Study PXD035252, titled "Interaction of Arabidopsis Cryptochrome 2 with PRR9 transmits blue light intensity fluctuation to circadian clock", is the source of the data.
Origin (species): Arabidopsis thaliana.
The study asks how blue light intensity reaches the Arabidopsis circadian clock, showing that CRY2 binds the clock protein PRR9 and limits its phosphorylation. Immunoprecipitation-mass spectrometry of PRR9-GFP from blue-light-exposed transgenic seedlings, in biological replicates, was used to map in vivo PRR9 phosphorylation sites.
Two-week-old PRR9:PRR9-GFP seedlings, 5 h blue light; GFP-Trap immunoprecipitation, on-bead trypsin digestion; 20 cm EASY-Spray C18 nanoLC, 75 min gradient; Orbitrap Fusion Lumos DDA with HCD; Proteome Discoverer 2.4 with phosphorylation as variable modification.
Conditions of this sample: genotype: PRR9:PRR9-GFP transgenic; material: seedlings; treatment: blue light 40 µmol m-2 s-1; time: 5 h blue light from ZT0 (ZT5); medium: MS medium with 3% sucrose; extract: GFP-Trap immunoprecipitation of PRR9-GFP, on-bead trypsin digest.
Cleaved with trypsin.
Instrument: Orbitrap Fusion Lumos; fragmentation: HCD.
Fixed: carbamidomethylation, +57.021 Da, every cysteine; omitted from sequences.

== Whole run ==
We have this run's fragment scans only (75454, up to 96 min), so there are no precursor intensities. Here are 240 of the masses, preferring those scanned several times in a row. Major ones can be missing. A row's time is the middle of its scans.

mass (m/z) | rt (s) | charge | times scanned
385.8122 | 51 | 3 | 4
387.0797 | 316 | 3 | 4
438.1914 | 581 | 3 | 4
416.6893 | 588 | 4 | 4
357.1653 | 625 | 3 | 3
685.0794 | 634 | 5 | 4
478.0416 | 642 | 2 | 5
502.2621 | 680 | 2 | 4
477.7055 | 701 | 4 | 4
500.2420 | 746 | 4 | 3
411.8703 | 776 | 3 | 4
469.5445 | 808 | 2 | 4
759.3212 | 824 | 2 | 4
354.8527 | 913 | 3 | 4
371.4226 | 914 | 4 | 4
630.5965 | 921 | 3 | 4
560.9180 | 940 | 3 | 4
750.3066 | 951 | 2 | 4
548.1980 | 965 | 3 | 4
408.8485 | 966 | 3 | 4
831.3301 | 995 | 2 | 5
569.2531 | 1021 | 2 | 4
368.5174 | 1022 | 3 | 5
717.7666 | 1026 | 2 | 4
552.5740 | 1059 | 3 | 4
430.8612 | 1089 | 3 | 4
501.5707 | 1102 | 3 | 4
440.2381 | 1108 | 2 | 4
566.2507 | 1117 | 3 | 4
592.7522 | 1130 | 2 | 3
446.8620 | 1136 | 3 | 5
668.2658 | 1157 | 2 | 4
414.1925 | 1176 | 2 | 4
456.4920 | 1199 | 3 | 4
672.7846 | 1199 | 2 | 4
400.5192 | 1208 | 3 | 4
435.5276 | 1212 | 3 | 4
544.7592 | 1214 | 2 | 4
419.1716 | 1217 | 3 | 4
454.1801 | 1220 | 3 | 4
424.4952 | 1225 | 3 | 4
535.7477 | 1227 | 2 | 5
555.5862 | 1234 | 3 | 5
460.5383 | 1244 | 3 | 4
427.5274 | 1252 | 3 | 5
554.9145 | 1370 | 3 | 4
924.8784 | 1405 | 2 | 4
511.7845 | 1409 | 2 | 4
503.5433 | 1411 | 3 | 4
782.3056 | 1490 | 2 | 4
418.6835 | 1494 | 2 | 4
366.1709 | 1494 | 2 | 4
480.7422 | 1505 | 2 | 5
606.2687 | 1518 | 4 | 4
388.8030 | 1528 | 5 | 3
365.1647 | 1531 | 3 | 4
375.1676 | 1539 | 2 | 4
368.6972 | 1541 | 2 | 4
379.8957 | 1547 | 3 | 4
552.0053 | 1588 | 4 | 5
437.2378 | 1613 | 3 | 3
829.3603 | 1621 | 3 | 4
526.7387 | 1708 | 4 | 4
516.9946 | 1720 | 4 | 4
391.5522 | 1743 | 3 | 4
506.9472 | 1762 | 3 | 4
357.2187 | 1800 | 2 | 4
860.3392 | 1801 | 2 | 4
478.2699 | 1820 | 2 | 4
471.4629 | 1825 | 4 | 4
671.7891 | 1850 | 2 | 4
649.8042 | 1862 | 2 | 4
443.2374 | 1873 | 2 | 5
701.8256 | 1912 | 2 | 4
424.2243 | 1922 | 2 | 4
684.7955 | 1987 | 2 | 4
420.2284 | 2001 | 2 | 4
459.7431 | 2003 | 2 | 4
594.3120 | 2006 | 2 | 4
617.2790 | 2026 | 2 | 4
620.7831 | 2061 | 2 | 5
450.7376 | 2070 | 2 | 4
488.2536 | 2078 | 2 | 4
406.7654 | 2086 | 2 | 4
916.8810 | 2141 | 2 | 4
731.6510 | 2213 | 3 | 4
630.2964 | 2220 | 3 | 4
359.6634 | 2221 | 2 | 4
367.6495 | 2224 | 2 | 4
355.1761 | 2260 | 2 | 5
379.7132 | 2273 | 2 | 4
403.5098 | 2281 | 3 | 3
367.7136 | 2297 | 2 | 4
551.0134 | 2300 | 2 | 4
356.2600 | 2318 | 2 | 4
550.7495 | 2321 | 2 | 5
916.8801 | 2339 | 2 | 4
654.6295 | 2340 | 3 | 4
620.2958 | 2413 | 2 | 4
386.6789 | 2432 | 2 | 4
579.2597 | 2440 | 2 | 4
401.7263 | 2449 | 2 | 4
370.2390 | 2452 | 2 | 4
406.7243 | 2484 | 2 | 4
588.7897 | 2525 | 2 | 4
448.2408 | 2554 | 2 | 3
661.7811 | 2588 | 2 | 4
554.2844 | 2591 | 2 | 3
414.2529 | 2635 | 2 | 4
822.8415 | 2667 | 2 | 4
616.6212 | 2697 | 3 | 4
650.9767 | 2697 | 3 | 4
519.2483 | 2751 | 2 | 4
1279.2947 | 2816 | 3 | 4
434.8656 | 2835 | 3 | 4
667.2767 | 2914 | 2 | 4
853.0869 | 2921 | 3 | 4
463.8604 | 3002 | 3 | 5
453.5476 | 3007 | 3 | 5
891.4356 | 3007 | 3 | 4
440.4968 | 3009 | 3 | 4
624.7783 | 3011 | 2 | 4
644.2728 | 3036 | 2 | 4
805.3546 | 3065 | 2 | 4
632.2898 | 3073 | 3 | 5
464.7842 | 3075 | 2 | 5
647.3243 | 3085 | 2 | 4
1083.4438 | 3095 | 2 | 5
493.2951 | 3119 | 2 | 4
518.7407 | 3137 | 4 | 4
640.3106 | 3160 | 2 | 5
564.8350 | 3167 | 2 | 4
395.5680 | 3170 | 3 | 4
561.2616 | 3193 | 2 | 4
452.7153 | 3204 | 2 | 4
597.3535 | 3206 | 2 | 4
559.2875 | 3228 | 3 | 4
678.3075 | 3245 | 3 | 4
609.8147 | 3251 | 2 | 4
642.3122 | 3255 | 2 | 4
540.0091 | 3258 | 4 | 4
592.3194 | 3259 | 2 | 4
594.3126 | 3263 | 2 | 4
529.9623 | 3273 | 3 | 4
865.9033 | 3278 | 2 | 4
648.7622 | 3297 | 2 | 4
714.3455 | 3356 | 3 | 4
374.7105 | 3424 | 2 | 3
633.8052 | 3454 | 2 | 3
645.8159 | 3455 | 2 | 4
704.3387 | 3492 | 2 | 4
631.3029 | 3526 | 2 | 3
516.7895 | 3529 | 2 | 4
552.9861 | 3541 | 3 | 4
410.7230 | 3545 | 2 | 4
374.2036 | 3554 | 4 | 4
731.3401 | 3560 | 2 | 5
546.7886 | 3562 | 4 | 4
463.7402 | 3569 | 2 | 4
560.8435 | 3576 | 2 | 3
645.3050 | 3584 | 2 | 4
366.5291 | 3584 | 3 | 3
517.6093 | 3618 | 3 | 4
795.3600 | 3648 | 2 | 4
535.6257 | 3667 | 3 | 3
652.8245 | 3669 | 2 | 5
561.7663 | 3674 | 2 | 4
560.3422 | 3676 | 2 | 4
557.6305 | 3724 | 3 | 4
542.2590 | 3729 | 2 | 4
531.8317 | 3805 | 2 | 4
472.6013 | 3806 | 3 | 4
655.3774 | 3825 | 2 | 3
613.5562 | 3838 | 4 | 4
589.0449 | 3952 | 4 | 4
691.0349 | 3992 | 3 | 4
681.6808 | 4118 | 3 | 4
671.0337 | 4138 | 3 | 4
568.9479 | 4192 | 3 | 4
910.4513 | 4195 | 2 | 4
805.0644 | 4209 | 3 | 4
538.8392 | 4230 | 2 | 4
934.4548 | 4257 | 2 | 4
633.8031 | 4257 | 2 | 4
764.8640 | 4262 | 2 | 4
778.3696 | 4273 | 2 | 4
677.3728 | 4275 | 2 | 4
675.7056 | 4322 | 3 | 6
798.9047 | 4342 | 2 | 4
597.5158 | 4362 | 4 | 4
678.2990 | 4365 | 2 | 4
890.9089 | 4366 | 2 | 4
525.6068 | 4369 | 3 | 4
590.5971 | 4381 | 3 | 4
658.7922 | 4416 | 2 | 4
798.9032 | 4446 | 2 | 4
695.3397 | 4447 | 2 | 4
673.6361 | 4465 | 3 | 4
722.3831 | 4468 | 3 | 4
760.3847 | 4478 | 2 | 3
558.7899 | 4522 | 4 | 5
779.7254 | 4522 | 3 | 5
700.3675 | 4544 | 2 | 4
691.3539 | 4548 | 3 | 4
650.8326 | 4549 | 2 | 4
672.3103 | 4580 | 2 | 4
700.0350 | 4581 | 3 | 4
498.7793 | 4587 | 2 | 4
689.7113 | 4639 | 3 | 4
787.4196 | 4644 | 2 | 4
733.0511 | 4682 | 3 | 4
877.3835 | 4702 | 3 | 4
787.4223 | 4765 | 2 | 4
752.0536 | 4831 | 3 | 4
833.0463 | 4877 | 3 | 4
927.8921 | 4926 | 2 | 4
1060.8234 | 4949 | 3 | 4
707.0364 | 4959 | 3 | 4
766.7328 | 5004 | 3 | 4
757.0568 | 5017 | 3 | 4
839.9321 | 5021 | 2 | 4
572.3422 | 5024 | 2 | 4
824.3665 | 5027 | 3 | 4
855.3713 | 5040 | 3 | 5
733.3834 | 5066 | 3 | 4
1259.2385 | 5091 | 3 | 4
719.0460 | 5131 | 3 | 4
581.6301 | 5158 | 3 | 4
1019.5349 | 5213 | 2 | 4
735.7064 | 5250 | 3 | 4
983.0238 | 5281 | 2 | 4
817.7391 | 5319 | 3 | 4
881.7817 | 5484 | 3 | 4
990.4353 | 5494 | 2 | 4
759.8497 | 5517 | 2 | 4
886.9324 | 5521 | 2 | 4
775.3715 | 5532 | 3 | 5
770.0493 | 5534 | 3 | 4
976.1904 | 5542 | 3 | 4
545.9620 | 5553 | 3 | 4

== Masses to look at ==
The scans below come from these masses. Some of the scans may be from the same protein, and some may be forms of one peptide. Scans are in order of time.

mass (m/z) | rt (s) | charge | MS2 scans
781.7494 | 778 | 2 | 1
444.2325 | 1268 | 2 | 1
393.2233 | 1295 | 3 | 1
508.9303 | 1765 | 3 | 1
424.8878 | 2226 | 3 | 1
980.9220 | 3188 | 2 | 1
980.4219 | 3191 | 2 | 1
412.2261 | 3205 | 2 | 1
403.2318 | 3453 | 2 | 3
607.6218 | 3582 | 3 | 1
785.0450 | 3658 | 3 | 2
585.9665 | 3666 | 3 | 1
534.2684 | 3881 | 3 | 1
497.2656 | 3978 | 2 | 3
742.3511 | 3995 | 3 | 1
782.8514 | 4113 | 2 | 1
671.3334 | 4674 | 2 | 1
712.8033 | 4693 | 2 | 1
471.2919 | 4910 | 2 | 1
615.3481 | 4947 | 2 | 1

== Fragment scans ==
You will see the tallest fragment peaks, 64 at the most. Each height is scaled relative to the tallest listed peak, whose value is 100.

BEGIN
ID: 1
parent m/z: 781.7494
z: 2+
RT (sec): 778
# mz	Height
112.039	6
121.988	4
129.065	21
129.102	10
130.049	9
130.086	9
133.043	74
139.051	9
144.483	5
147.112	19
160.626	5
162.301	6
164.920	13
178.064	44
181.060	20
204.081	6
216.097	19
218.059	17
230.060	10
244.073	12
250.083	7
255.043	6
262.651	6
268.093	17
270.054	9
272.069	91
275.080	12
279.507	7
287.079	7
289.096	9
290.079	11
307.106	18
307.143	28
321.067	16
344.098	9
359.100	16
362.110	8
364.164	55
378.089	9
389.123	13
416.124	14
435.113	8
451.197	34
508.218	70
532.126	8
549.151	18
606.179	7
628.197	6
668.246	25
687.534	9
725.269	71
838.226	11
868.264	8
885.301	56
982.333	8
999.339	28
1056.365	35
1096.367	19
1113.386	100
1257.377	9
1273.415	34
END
Assignment: [Acetyl]-SCCGGNCGCGSGCK
Match probability: 99%
Fragment annotation: 129.10 = y1-18; 130.05 = b1; 130.09 = y1-17; 133.04 = immonium C(cam); 147.11 = y1; 218.06 = int CG; 272.07 = b2-18; 275.08 = int NC; 290.08 = b2; 307.14 = y2; 321.07 = int CC; 362.11 = int GCGS; 364.16 = y3; 378.09 = int CCG; 389.12 = int CGGN; 435.11 = int CCGG; 451.20 = y4; 508.22 = y5; 668.25 = y6; 725.27 = y7; 838.23 = b7; 885.30 = y8; 999.34 = y9; 1056.37 = y10; 1096.37 = y11-17; 1113.39 = y11; 1273.42 = y12

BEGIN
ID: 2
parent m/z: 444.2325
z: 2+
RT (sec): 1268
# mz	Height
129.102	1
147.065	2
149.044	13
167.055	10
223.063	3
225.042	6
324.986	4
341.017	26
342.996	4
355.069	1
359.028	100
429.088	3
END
Assignment: VGDIEAQR
Match probability: 60%
Fragment annotation: 129.10 = a2

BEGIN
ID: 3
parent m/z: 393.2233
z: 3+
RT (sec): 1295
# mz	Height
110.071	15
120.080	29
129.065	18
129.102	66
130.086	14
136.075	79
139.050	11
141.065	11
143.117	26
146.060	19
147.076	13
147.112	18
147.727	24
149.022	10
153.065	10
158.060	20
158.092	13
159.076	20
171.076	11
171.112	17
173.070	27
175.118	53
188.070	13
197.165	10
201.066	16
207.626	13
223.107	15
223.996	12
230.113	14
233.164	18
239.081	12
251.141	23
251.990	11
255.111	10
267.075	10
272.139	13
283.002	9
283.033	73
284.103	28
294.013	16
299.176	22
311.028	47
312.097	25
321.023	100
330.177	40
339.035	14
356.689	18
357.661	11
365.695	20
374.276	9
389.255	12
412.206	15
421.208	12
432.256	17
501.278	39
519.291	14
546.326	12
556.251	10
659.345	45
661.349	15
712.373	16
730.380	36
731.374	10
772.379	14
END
Assignment: KFLQDGDKVK
Match probability: 90%
Fragment annotation: 120.08 = immonium F; 129.10 = y1-18; 130.09 = y1-17; 147.11 = y1; 374.28 = y3; 389.26 = b3; 546.33 = y5; 661.35 = y6; 772.38 = y7-17

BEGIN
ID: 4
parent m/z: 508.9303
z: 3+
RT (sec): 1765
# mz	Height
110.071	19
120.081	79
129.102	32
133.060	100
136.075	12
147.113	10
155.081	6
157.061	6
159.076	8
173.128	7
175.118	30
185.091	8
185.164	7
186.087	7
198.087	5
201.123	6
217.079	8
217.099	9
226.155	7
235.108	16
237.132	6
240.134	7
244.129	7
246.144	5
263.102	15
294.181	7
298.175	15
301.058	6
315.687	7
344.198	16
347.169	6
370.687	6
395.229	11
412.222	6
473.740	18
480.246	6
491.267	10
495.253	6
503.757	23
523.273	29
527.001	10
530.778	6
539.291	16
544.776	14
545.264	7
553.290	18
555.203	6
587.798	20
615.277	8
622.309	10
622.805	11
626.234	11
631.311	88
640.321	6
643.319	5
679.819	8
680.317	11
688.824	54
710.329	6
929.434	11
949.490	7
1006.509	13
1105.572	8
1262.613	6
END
Assignment: KVHVGQGQDGVSSIN
Match probability: 80%
Fragment annotation: 110.07 = immonium H; 133.06 = y1; 244.13 = int GVS; 246.14 = y2; 503.76 = b10^2; 544.78 = b11-17^2; 553.29 = b11^2; 587.80 = b12-18^2; 631.31 = b13-18^2; 640.32 = b13^2; 949.49 = b9; 1006.51 = b10; 1105.57 = b11; 1262.61 = b13-17

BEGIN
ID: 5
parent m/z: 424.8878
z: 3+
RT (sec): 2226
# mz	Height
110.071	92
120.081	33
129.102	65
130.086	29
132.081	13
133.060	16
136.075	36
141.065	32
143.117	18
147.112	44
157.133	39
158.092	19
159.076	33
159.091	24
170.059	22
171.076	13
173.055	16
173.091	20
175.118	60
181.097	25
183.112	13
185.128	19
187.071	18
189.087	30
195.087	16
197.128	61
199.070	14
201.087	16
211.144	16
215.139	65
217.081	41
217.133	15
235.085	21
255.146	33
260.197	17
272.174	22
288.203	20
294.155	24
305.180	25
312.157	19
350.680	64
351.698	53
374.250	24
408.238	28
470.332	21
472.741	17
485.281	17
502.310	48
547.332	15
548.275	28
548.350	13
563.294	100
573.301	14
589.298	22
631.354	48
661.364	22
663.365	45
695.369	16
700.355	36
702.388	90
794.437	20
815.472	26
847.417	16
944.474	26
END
Assignment: KAEPFHGSFPR
Match probability: 99%
Fragment annotation: 110.07 = immonium H; 120.08 = immonium F; 158.09 = y1-17; 175.12 = y1; 183.11 = b2-17; 255.15 = y2-17; 272.17 = y2; 312.16 = b3-17; 350.68 = y6^2; 472.74 = y8^2; 563.29 = y5; 573.30 = b5; 700.36 = y6; 847.42 = y7; 944.47 = y8

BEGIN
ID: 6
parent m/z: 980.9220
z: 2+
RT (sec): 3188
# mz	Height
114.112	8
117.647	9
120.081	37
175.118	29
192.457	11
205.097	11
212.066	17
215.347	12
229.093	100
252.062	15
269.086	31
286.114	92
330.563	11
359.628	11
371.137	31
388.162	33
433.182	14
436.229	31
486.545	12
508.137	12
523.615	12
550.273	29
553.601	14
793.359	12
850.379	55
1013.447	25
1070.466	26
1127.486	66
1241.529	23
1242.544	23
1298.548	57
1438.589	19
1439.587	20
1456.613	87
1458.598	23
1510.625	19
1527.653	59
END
Assignment: NNGFAGTGNGGYGNENGGFR with an M+1 precursor
Match probability: 99%
Fragment annotation: 120.08 = immonium F; 175.12 = y1; 205.10 = int GF; 212.07 = b2-17; 229.09 = b2; 269.09 = b3-17; 286.11 = b3; 433.18 = b4; 436.23 = y4; 550.27 = y5; 793.36 = y7; 850.38 = y8; 1013.45 = y9; 1070.47 = y10; 1127.49 = y11; 1241.53 = y12; 1298.55 = y13; 1439.59 = y15-17; 1456.61 = y15; 1510.63 = y16-17; 1527.65 = y16

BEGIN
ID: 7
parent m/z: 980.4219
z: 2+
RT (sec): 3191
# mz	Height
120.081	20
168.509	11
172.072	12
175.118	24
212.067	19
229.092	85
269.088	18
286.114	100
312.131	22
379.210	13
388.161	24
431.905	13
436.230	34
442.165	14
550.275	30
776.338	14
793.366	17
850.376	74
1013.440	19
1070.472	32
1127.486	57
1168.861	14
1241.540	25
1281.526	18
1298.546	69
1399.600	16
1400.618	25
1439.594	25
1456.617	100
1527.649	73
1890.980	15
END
Assignment: NNGFAGTGNGGYGNENGGFR
Match probability: 99%
Fragment annotation: 120.08 = immonium F; 172.07 = int NG; 175.12 = y1; 212.07 = b2-17; 229.09 = b2; 269.09 = b3-17; 286.11 = b3; 379.21 = y3; 436.23 = y4; 550.28 = y5; 776.34 = y7-17; 793.37 = y7; 850.38 = y8; 1013.44 = y9; 1070.47 = y10; 1127.49 = y11; 1241.54 = y12; 1281.53 = b14; 1298.55 = y13; 1399.60 = y14; 1439.59 = y15-17; 1456.62 = y15; 1527.65 = y16

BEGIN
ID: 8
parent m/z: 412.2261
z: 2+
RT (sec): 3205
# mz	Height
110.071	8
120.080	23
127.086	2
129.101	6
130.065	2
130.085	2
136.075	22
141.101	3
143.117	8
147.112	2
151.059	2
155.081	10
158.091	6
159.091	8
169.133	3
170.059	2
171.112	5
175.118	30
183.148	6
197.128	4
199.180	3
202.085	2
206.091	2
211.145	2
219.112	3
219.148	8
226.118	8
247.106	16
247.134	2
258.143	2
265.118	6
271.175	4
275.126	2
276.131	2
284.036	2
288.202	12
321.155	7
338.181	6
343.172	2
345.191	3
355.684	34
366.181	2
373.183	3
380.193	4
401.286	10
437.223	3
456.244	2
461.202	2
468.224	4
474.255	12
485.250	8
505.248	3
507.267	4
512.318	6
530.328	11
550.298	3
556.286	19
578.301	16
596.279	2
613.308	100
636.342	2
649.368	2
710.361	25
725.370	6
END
Assignment: LPGAFYR
Match probability: 99%
Fragment annotation: 120.08 = immonium F; 127.09 = int PG-28; 136.08 = immonium Y; 155.08 = int PG; 158.09 = y1-17; 175.12 = y1; 183.15 = a2; 211.15 = b2; 219.11 = int AF; 226.12 = int PGA; 276.13 = int GAF; 321.16 = y2-17; 338.18 = y2; 355.68 = y6^2; 373.18 = int PGAF; 468.22 = y3-17; 485.25 = y3; 556.29 = y4; 596.28 = y5-17; 613.31 = y5; 710.36 = y6

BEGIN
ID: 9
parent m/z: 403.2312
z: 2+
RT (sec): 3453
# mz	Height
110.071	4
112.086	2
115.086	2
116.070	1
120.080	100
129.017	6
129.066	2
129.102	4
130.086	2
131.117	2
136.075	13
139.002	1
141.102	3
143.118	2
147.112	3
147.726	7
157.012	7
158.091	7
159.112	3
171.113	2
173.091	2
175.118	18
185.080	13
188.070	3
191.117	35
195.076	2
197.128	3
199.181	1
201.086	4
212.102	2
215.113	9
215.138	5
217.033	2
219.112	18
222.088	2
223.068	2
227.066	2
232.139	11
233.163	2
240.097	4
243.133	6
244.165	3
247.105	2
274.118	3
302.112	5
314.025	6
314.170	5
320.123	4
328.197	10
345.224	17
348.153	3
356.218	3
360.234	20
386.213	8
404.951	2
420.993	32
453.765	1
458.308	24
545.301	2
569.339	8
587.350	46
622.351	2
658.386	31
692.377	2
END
Assignment: FAEILGR
Match probability: 98%
Fragment annotation: 112.09 = immonium R-17; 120.08 = immonium F; 143.12 = int LG-28; 158.09 = y1-17; 171.11 = int LG; 173.09 = int AE-28; 175.12 = y1; 191.12 = a2; 201.09 = int AE; 215.11 = y2-17; 215.14 = int EI-28; 219.11 = b2; 232.14 = y2; 243.13 = int EI; 314.17 = int AEI; 328.20 = y3-17; 345.22 = y3; 348.15 = b3; 356.22 = int EIL; 458.31 = y4; 569.34 = y5-18; 587.35 = y5; 658.39 = y6

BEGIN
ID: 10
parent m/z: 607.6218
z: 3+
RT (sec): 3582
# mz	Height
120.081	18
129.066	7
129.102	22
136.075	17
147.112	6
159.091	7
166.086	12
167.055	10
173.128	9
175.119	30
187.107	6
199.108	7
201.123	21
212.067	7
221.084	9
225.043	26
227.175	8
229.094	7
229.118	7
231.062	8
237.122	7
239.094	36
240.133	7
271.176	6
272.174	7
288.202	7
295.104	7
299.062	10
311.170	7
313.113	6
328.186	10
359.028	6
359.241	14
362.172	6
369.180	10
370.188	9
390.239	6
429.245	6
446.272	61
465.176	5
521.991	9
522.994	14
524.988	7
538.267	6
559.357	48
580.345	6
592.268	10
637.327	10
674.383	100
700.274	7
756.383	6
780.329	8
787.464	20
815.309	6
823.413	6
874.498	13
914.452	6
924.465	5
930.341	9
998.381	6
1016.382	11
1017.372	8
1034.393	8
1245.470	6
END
Assignment: QKESEDDDSLDISAIR
Match probability: 99%
Fragment annotation: 120.08 = b2-18^2; 173.13 = int SL-28; 175.12 = y1; 201.12 = int SL; 229.12 = int LD; 231.06 = int DD; 237.12 = b4^2; 240.13 = b2-17; 271.18 = y2-17; 288.20 = y2; 359.24 = y3; 369.18 = b3-17; 429.25 = y4-17; 446.27 = y4; 465.18 = b8-18^2; 559.36 = y5; 674.38 = y6; 700.27 = b6-17; 787.46 = y7; 815.31 = b7-17; 874.50 = y8; 930.34 = b8-17; 1016.38 = b9-18; 1017.37 = b9-17; 1034.39 = b9; 1245.47 = b11-17

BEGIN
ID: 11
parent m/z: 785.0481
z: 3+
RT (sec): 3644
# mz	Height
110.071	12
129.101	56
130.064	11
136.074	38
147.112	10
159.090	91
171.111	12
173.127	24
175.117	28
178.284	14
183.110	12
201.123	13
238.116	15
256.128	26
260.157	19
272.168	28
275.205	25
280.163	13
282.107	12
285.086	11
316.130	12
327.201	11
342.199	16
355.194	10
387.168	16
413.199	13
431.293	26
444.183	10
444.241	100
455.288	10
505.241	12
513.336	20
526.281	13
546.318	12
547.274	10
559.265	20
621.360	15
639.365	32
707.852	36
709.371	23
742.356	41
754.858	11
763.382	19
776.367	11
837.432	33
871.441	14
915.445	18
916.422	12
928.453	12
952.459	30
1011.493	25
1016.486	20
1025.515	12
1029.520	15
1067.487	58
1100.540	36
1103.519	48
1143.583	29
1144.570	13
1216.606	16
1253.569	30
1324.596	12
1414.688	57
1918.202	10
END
Assignment: KLSAIGGDEGTAWDDGAYDGVKK
Match probability: 99%
Fragment annotation: 129.10 = y1-18; 136.07 = immonium Y; 147.11 = y1; 159.09 = immonium W; 275.21 = y2; 355.19 = y6^2; 431.29 = y4; 513.34 = b5; 546.32 = y5; 709.37 = y6; 763.38 = y7-17; 837.43 = y8; 871.44 = b9; 928.45 = b10; 952.46 = y9; 1011.49 = b11-18; 1029.52 = b11; 1067.49 = y10; 1100.54 = b12; 1253.57 = y11; 1324.60 = y12

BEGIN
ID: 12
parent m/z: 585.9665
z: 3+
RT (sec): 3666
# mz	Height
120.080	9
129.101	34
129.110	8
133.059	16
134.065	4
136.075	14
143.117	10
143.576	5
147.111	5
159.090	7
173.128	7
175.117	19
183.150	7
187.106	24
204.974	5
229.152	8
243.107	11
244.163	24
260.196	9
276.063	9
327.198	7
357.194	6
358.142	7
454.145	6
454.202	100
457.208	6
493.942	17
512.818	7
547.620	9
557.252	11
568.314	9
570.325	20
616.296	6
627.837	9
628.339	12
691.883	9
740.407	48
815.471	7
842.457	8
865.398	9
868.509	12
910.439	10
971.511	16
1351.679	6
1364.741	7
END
Assignment: DCPKDDRPEIAILGR with an M+1 precursor
Match probability: 99%
Fragment annotation: 175.12 = y1; 276.06 = b2; 493.94 = y13^3; 512.82 = y9^2; 570.33 = y10^2; 627.84 = y11^2; 628.34 = y11^2 isotope; 691.88 = y12^2; 740.41 = y13^2; 868.51 = y8; 1364.74 = y12-18

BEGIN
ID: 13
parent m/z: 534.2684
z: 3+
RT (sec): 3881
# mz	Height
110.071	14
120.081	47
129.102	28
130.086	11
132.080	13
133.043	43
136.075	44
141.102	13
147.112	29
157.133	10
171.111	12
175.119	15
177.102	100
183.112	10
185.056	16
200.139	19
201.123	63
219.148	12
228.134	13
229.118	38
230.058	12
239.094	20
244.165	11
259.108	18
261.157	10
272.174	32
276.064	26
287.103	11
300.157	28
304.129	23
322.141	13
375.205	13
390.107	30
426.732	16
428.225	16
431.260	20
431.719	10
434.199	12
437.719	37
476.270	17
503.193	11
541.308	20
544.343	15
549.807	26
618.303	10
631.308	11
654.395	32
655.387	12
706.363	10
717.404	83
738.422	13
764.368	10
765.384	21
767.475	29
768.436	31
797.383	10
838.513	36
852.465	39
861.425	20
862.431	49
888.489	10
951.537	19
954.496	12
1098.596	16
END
Assignment: CDNIFVNGHLGQVK
Match probability: 99%
Fragment annotation: 110.07 = immonium H; 120.08 = immonium F; 129.10 = y1-18; 130.09 = y1-17; 133.04 = a1; 147.11 = y1; 276.06 = b2; 390.11 = b3; 426.73 = y8^2; 431.26 = y4; 476.27 = y9^2; 503.19 = b4; 544.34 = y5; 549.81 = y10^2; 738.42 = y7; 852.47 = y8; 951.54 = y9; 1098.60 = y10

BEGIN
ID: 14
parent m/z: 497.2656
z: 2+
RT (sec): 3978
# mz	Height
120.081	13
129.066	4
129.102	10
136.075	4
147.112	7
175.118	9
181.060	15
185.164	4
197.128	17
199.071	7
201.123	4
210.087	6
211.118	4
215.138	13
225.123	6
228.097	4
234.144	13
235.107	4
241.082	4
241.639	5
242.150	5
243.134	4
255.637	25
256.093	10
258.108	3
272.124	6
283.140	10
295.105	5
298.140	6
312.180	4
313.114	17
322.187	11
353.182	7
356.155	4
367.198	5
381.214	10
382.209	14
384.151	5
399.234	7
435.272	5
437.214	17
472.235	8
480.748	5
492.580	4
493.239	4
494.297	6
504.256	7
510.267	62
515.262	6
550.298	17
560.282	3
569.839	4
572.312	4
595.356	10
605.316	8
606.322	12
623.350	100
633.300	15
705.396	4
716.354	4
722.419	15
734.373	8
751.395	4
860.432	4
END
Assignment: ELQELFSK
Match probability: 99%
Fragment annotation: 120.08 = immonium F; 129.10 = y1-18; 147.11 = y1; 215.14 = a2; 225.12 = b2-18; 234.14 = y2; 243.13 = b2; 353.18 = b3-18; 367.20 = y6-18^2; 381.21 = y3; 494.30 = y4; 734.37 = y6-17; 751.40 = y6

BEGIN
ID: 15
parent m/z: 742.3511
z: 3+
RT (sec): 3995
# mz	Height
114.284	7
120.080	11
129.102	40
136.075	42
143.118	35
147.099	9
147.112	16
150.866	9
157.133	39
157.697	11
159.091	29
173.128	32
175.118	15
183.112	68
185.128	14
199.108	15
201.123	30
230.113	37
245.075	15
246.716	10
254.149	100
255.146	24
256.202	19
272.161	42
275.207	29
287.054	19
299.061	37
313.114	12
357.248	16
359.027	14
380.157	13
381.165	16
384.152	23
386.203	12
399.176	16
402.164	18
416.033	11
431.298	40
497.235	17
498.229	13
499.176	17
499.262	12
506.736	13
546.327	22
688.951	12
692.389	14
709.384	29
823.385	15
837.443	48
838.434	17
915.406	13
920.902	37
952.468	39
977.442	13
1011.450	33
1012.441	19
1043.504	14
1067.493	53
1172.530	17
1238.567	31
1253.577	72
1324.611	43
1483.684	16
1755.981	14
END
Compared with scan 11, the neutral mass is about 128.09 Da lighter. Recurring here: scan 11's y4, y5, y6, y8, y9, y10, y11 and y12.
Assignment: LSAIGGDEGTAWDDGAYDGVKK
Match probability: 99%
Fragment annotation: 129.10 = y1-18; 136.08 = immonium Y; 147.11 = y1; 157.13 = int AI-28; 159.09 = immonium W; 173.13 = a2; 183.11 = b2-18; 185.13 = int AI; 201.12 = b2; 230.11 = int GTA; 245.08 = int DE; 254.15 = b3-18; 272.16 = b3; 275.21 = y2; 357.25 = y3-17; 431.30 = y4; 546.33 = y5; 709.38 = y6; 837.44 = y8; 920.90 = y18^2; 952.47 = y9; 977.44 = y19^2; 1067.49 = y10; 1253.58 = y11; 1324.61 = y12

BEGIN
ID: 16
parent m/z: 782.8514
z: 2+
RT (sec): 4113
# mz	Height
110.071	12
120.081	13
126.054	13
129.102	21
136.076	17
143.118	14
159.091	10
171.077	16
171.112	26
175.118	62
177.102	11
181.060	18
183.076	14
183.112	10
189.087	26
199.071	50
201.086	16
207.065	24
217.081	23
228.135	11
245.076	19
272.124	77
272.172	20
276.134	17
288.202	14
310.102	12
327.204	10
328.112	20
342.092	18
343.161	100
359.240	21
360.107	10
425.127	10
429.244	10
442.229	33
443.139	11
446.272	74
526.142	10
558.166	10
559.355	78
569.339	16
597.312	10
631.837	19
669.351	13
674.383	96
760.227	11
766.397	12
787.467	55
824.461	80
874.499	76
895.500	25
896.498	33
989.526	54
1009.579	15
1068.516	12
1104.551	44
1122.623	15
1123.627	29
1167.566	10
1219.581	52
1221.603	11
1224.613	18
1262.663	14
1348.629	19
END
Compared with scan 10, the neutral mass is about 256.16 Da lighter. Recurring here: scan 10's y1, y2, y3, y4, y5, y6, y7 and y8.
Assignment: ESEDDDSLDISAIR
Match probability: 99%
Fragment annotation: 175.12 = y1; 189.09 = a2; 199.07 = b2-18; 217.08 = b2; 245.08 = int ED; 288.20 = y2; 328.11 = b3-18; 359.24 = y3; 429.24 = y4-17; 443.14 = b4-18; 446.27 = y4; 558.17 = b5-18; 559.36 = y5; 674.38 = y6; 760.23 = b7-18; 787.47 = y7; 874.50 = y8; 989.53 = y9; 1104.55 = y10; 1219.58 = y11; 1348.63 = y12

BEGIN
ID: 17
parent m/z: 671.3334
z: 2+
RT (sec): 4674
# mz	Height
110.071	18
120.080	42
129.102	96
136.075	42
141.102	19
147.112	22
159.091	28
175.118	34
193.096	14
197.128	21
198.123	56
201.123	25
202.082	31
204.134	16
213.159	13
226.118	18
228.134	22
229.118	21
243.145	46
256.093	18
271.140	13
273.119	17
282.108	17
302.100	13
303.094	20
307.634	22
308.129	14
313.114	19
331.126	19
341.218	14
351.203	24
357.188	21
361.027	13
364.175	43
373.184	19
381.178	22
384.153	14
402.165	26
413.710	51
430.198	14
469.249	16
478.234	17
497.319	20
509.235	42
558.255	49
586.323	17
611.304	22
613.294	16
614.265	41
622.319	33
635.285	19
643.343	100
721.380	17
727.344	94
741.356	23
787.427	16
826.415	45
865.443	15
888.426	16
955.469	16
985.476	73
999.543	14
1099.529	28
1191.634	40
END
Assignment: unassigned

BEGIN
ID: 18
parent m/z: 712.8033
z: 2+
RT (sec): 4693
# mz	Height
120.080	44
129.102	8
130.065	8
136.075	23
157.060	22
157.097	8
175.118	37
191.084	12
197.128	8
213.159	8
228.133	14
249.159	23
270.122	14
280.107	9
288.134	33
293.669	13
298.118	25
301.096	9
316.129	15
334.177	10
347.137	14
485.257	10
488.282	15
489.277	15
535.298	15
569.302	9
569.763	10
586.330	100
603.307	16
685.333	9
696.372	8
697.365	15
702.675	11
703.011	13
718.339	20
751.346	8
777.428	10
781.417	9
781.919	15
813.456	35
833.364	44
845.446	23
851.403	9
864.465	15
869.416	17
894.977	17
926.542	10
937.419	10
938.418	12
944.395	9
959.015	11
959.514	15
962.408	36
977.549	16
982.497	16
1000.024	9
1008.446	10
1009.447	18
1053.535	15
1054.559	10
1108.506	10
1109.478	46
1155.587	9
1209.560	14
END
Assignment: EWFEDDDALER
Match probability: 99%
Fragment annotation: 120.08 = immonium F; 175.12 = y1; 288.13 = a2; 298.12 = b2-18; 316.13 = b2; 488.28 = y4; 603.31 = y5; 718.34 = y6; 833.36 = y7; 944.40 = y8-18; 962.41 = y8; 1109.48 = y9

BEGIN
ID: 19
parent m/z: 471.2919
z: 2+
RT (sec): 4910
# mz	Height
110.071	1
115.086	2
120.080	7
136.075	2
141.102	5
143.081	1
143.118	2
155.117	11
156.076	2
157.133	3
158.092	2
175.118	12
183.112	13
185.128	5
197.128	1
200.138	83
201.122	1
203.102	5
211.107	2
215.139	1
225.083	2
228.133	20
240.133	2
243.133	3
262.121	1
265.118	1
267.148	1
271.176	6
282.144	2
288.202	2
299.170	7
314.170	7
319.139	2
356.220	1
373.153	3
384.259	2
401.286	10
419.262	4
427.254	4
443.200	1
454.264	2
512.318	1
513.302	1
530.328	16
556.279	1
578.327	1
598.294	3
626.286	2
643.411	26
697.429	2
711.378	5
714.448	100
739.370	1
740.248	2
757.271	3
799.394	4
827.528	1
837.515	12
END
Assignment: NIAIELLR
Match probability: 99%
Fragment annotation: 157.13 = int IA-28; 158.09 = y1-17; 175.12 = y1; 185.13 = int IA; 200.14 = a2; 211.11 = b2-17; 215.14 = int IE-28; 228.13 = b2; 243.13 = int IE; 271.18 = a3; 282.14 = b3-17; 288.20 = y2; 299.17 = b3; 314.17 = int AIE; 384.26 = y3-17; 401.29 = y3; 427.25 = int IAIE; 512.32 = y4-18; 513.30 = y4-17; 530.33 = y4; 643.41 = y5; 714.45 = y6; 827.53 = y7

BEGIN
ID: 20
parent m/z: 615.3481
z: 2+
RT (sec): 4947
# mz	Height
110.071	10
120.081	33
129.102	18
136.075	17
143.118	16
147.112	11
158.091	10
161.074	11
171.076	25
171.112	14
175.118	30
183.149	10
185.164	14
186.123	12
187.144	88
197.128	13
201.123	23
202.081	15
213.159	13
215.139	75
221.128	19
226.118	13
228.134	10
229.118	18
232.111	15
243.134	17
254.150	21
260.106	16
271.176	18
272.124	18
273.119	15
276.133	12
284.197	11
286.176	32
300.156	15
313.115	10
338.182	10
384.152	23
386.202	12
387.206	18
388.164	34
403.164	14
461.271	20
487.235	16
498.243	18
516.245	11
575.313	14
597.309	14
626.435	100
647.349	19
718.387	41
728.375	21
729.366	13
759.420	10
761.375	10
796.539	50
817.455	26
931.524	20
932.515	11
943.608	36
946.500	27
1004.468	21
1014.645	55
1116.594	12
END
Assignment: LGIEVAWSQVK
Match probability: 90%
Fragment annotation: 129.10 = y1-18; 143.12 = a2; 147.11 = y1; 171.11 = b2; 284.20 = b3; 461.27 = y4; 647.35 = y5; 718.39 = y6; 817.46 = y7; 946.50 = y8; 1116.59 = y10

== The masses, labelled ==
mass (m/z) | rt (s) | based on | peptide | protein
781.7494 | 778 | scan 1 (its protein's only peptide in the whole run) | [Acetyl]-SCCGGNCGCGSGCK | MT2A (rests on one peptide)
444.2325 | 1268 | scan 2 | VGDIEAQR (uncertain) | WNK4, if the peptide is right
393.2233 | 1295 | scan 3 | KFLQDGDKVK | IF3-4 (or a close relative)
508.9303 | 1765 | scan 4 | KVHVGQGQDGVSSIN (uncertain) | JAL33, if the peptide is right
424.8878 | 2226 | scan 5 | KAEPFHGSFPR | ACC1
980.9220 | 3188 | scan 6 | NNGFAGTGNGGYGNENGGFR with an M+1 precursor | CID11
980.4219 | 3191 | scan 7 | NNGFAGTGNGGYGNENGGFR | CID11
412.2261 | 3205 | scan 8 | LPGAFYR | WNK4
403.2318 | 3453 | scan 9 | FAEILGR | WNK4 (or a close relative)
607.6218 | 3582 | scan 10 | QKESEDDDSLDISAIR | IF3-4
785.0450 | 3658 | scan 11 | KLSAIGGDEGTAWDDGAYDGVKK | JAL33
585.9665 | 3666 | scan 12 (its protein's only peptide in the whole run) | DCPKDDRPEIAILGR with an M+1 precursor | EMB2001 (rests on one peptide)
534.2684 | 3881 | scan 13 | CDNIFVNGHLGQVK | WNK4 (or a close relative)
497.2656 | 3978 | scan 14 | ELQELFSK | CID11
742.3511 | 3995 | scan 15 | LSAIGGDEGTAWDDGAYDGVKK | JAL33
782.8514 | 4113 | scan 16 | ESEDDDSLDISAIR | IF3-4
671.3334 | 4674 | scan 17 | unassigned | -
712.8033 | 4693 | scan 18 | EWFEDDDALER | ZEP
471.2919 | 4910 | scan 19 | NIAIELLR | IF3-4 (or a close relative)
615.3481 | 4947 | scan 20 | LGIEVAWSQVK | WNK4

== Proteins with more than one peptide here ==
- Scans 3, 10, 16 and 19: 4 peptides of Translation initiation factor IF3-4, chloroplastic (IF3-4, Q94B52). These scans cover residues 77-92, 188-197 and 211-218 of its 281 residues. 2 of the peptides could also come from a close relative.
- Scans 6, 7 and 14: 2 peptides of Polyadenylate-binding protein-interacting protein 11 (CID11, Q9LPI5). These scans cover residues 85-92 and 127-146 of its 358 residues.
- Scans 8, 9, 13 and 20: 4 peptides of Probable serine/threonine-protein kinase WNK4 (WNK4, Q9LVL5). These scans cover residues 21-27, 41-51, 150-163 and 239-245 of its 571 residues. 2 of the peptides could also come from a close relative. Scan 2 may belong here too.
- Scans 11 and 15: 2 peptides of Jacalin-related lectin 33 (JAL33, O04311). These scans cover residues 156-178 of its 300 residues. Scan 4 may belong here too.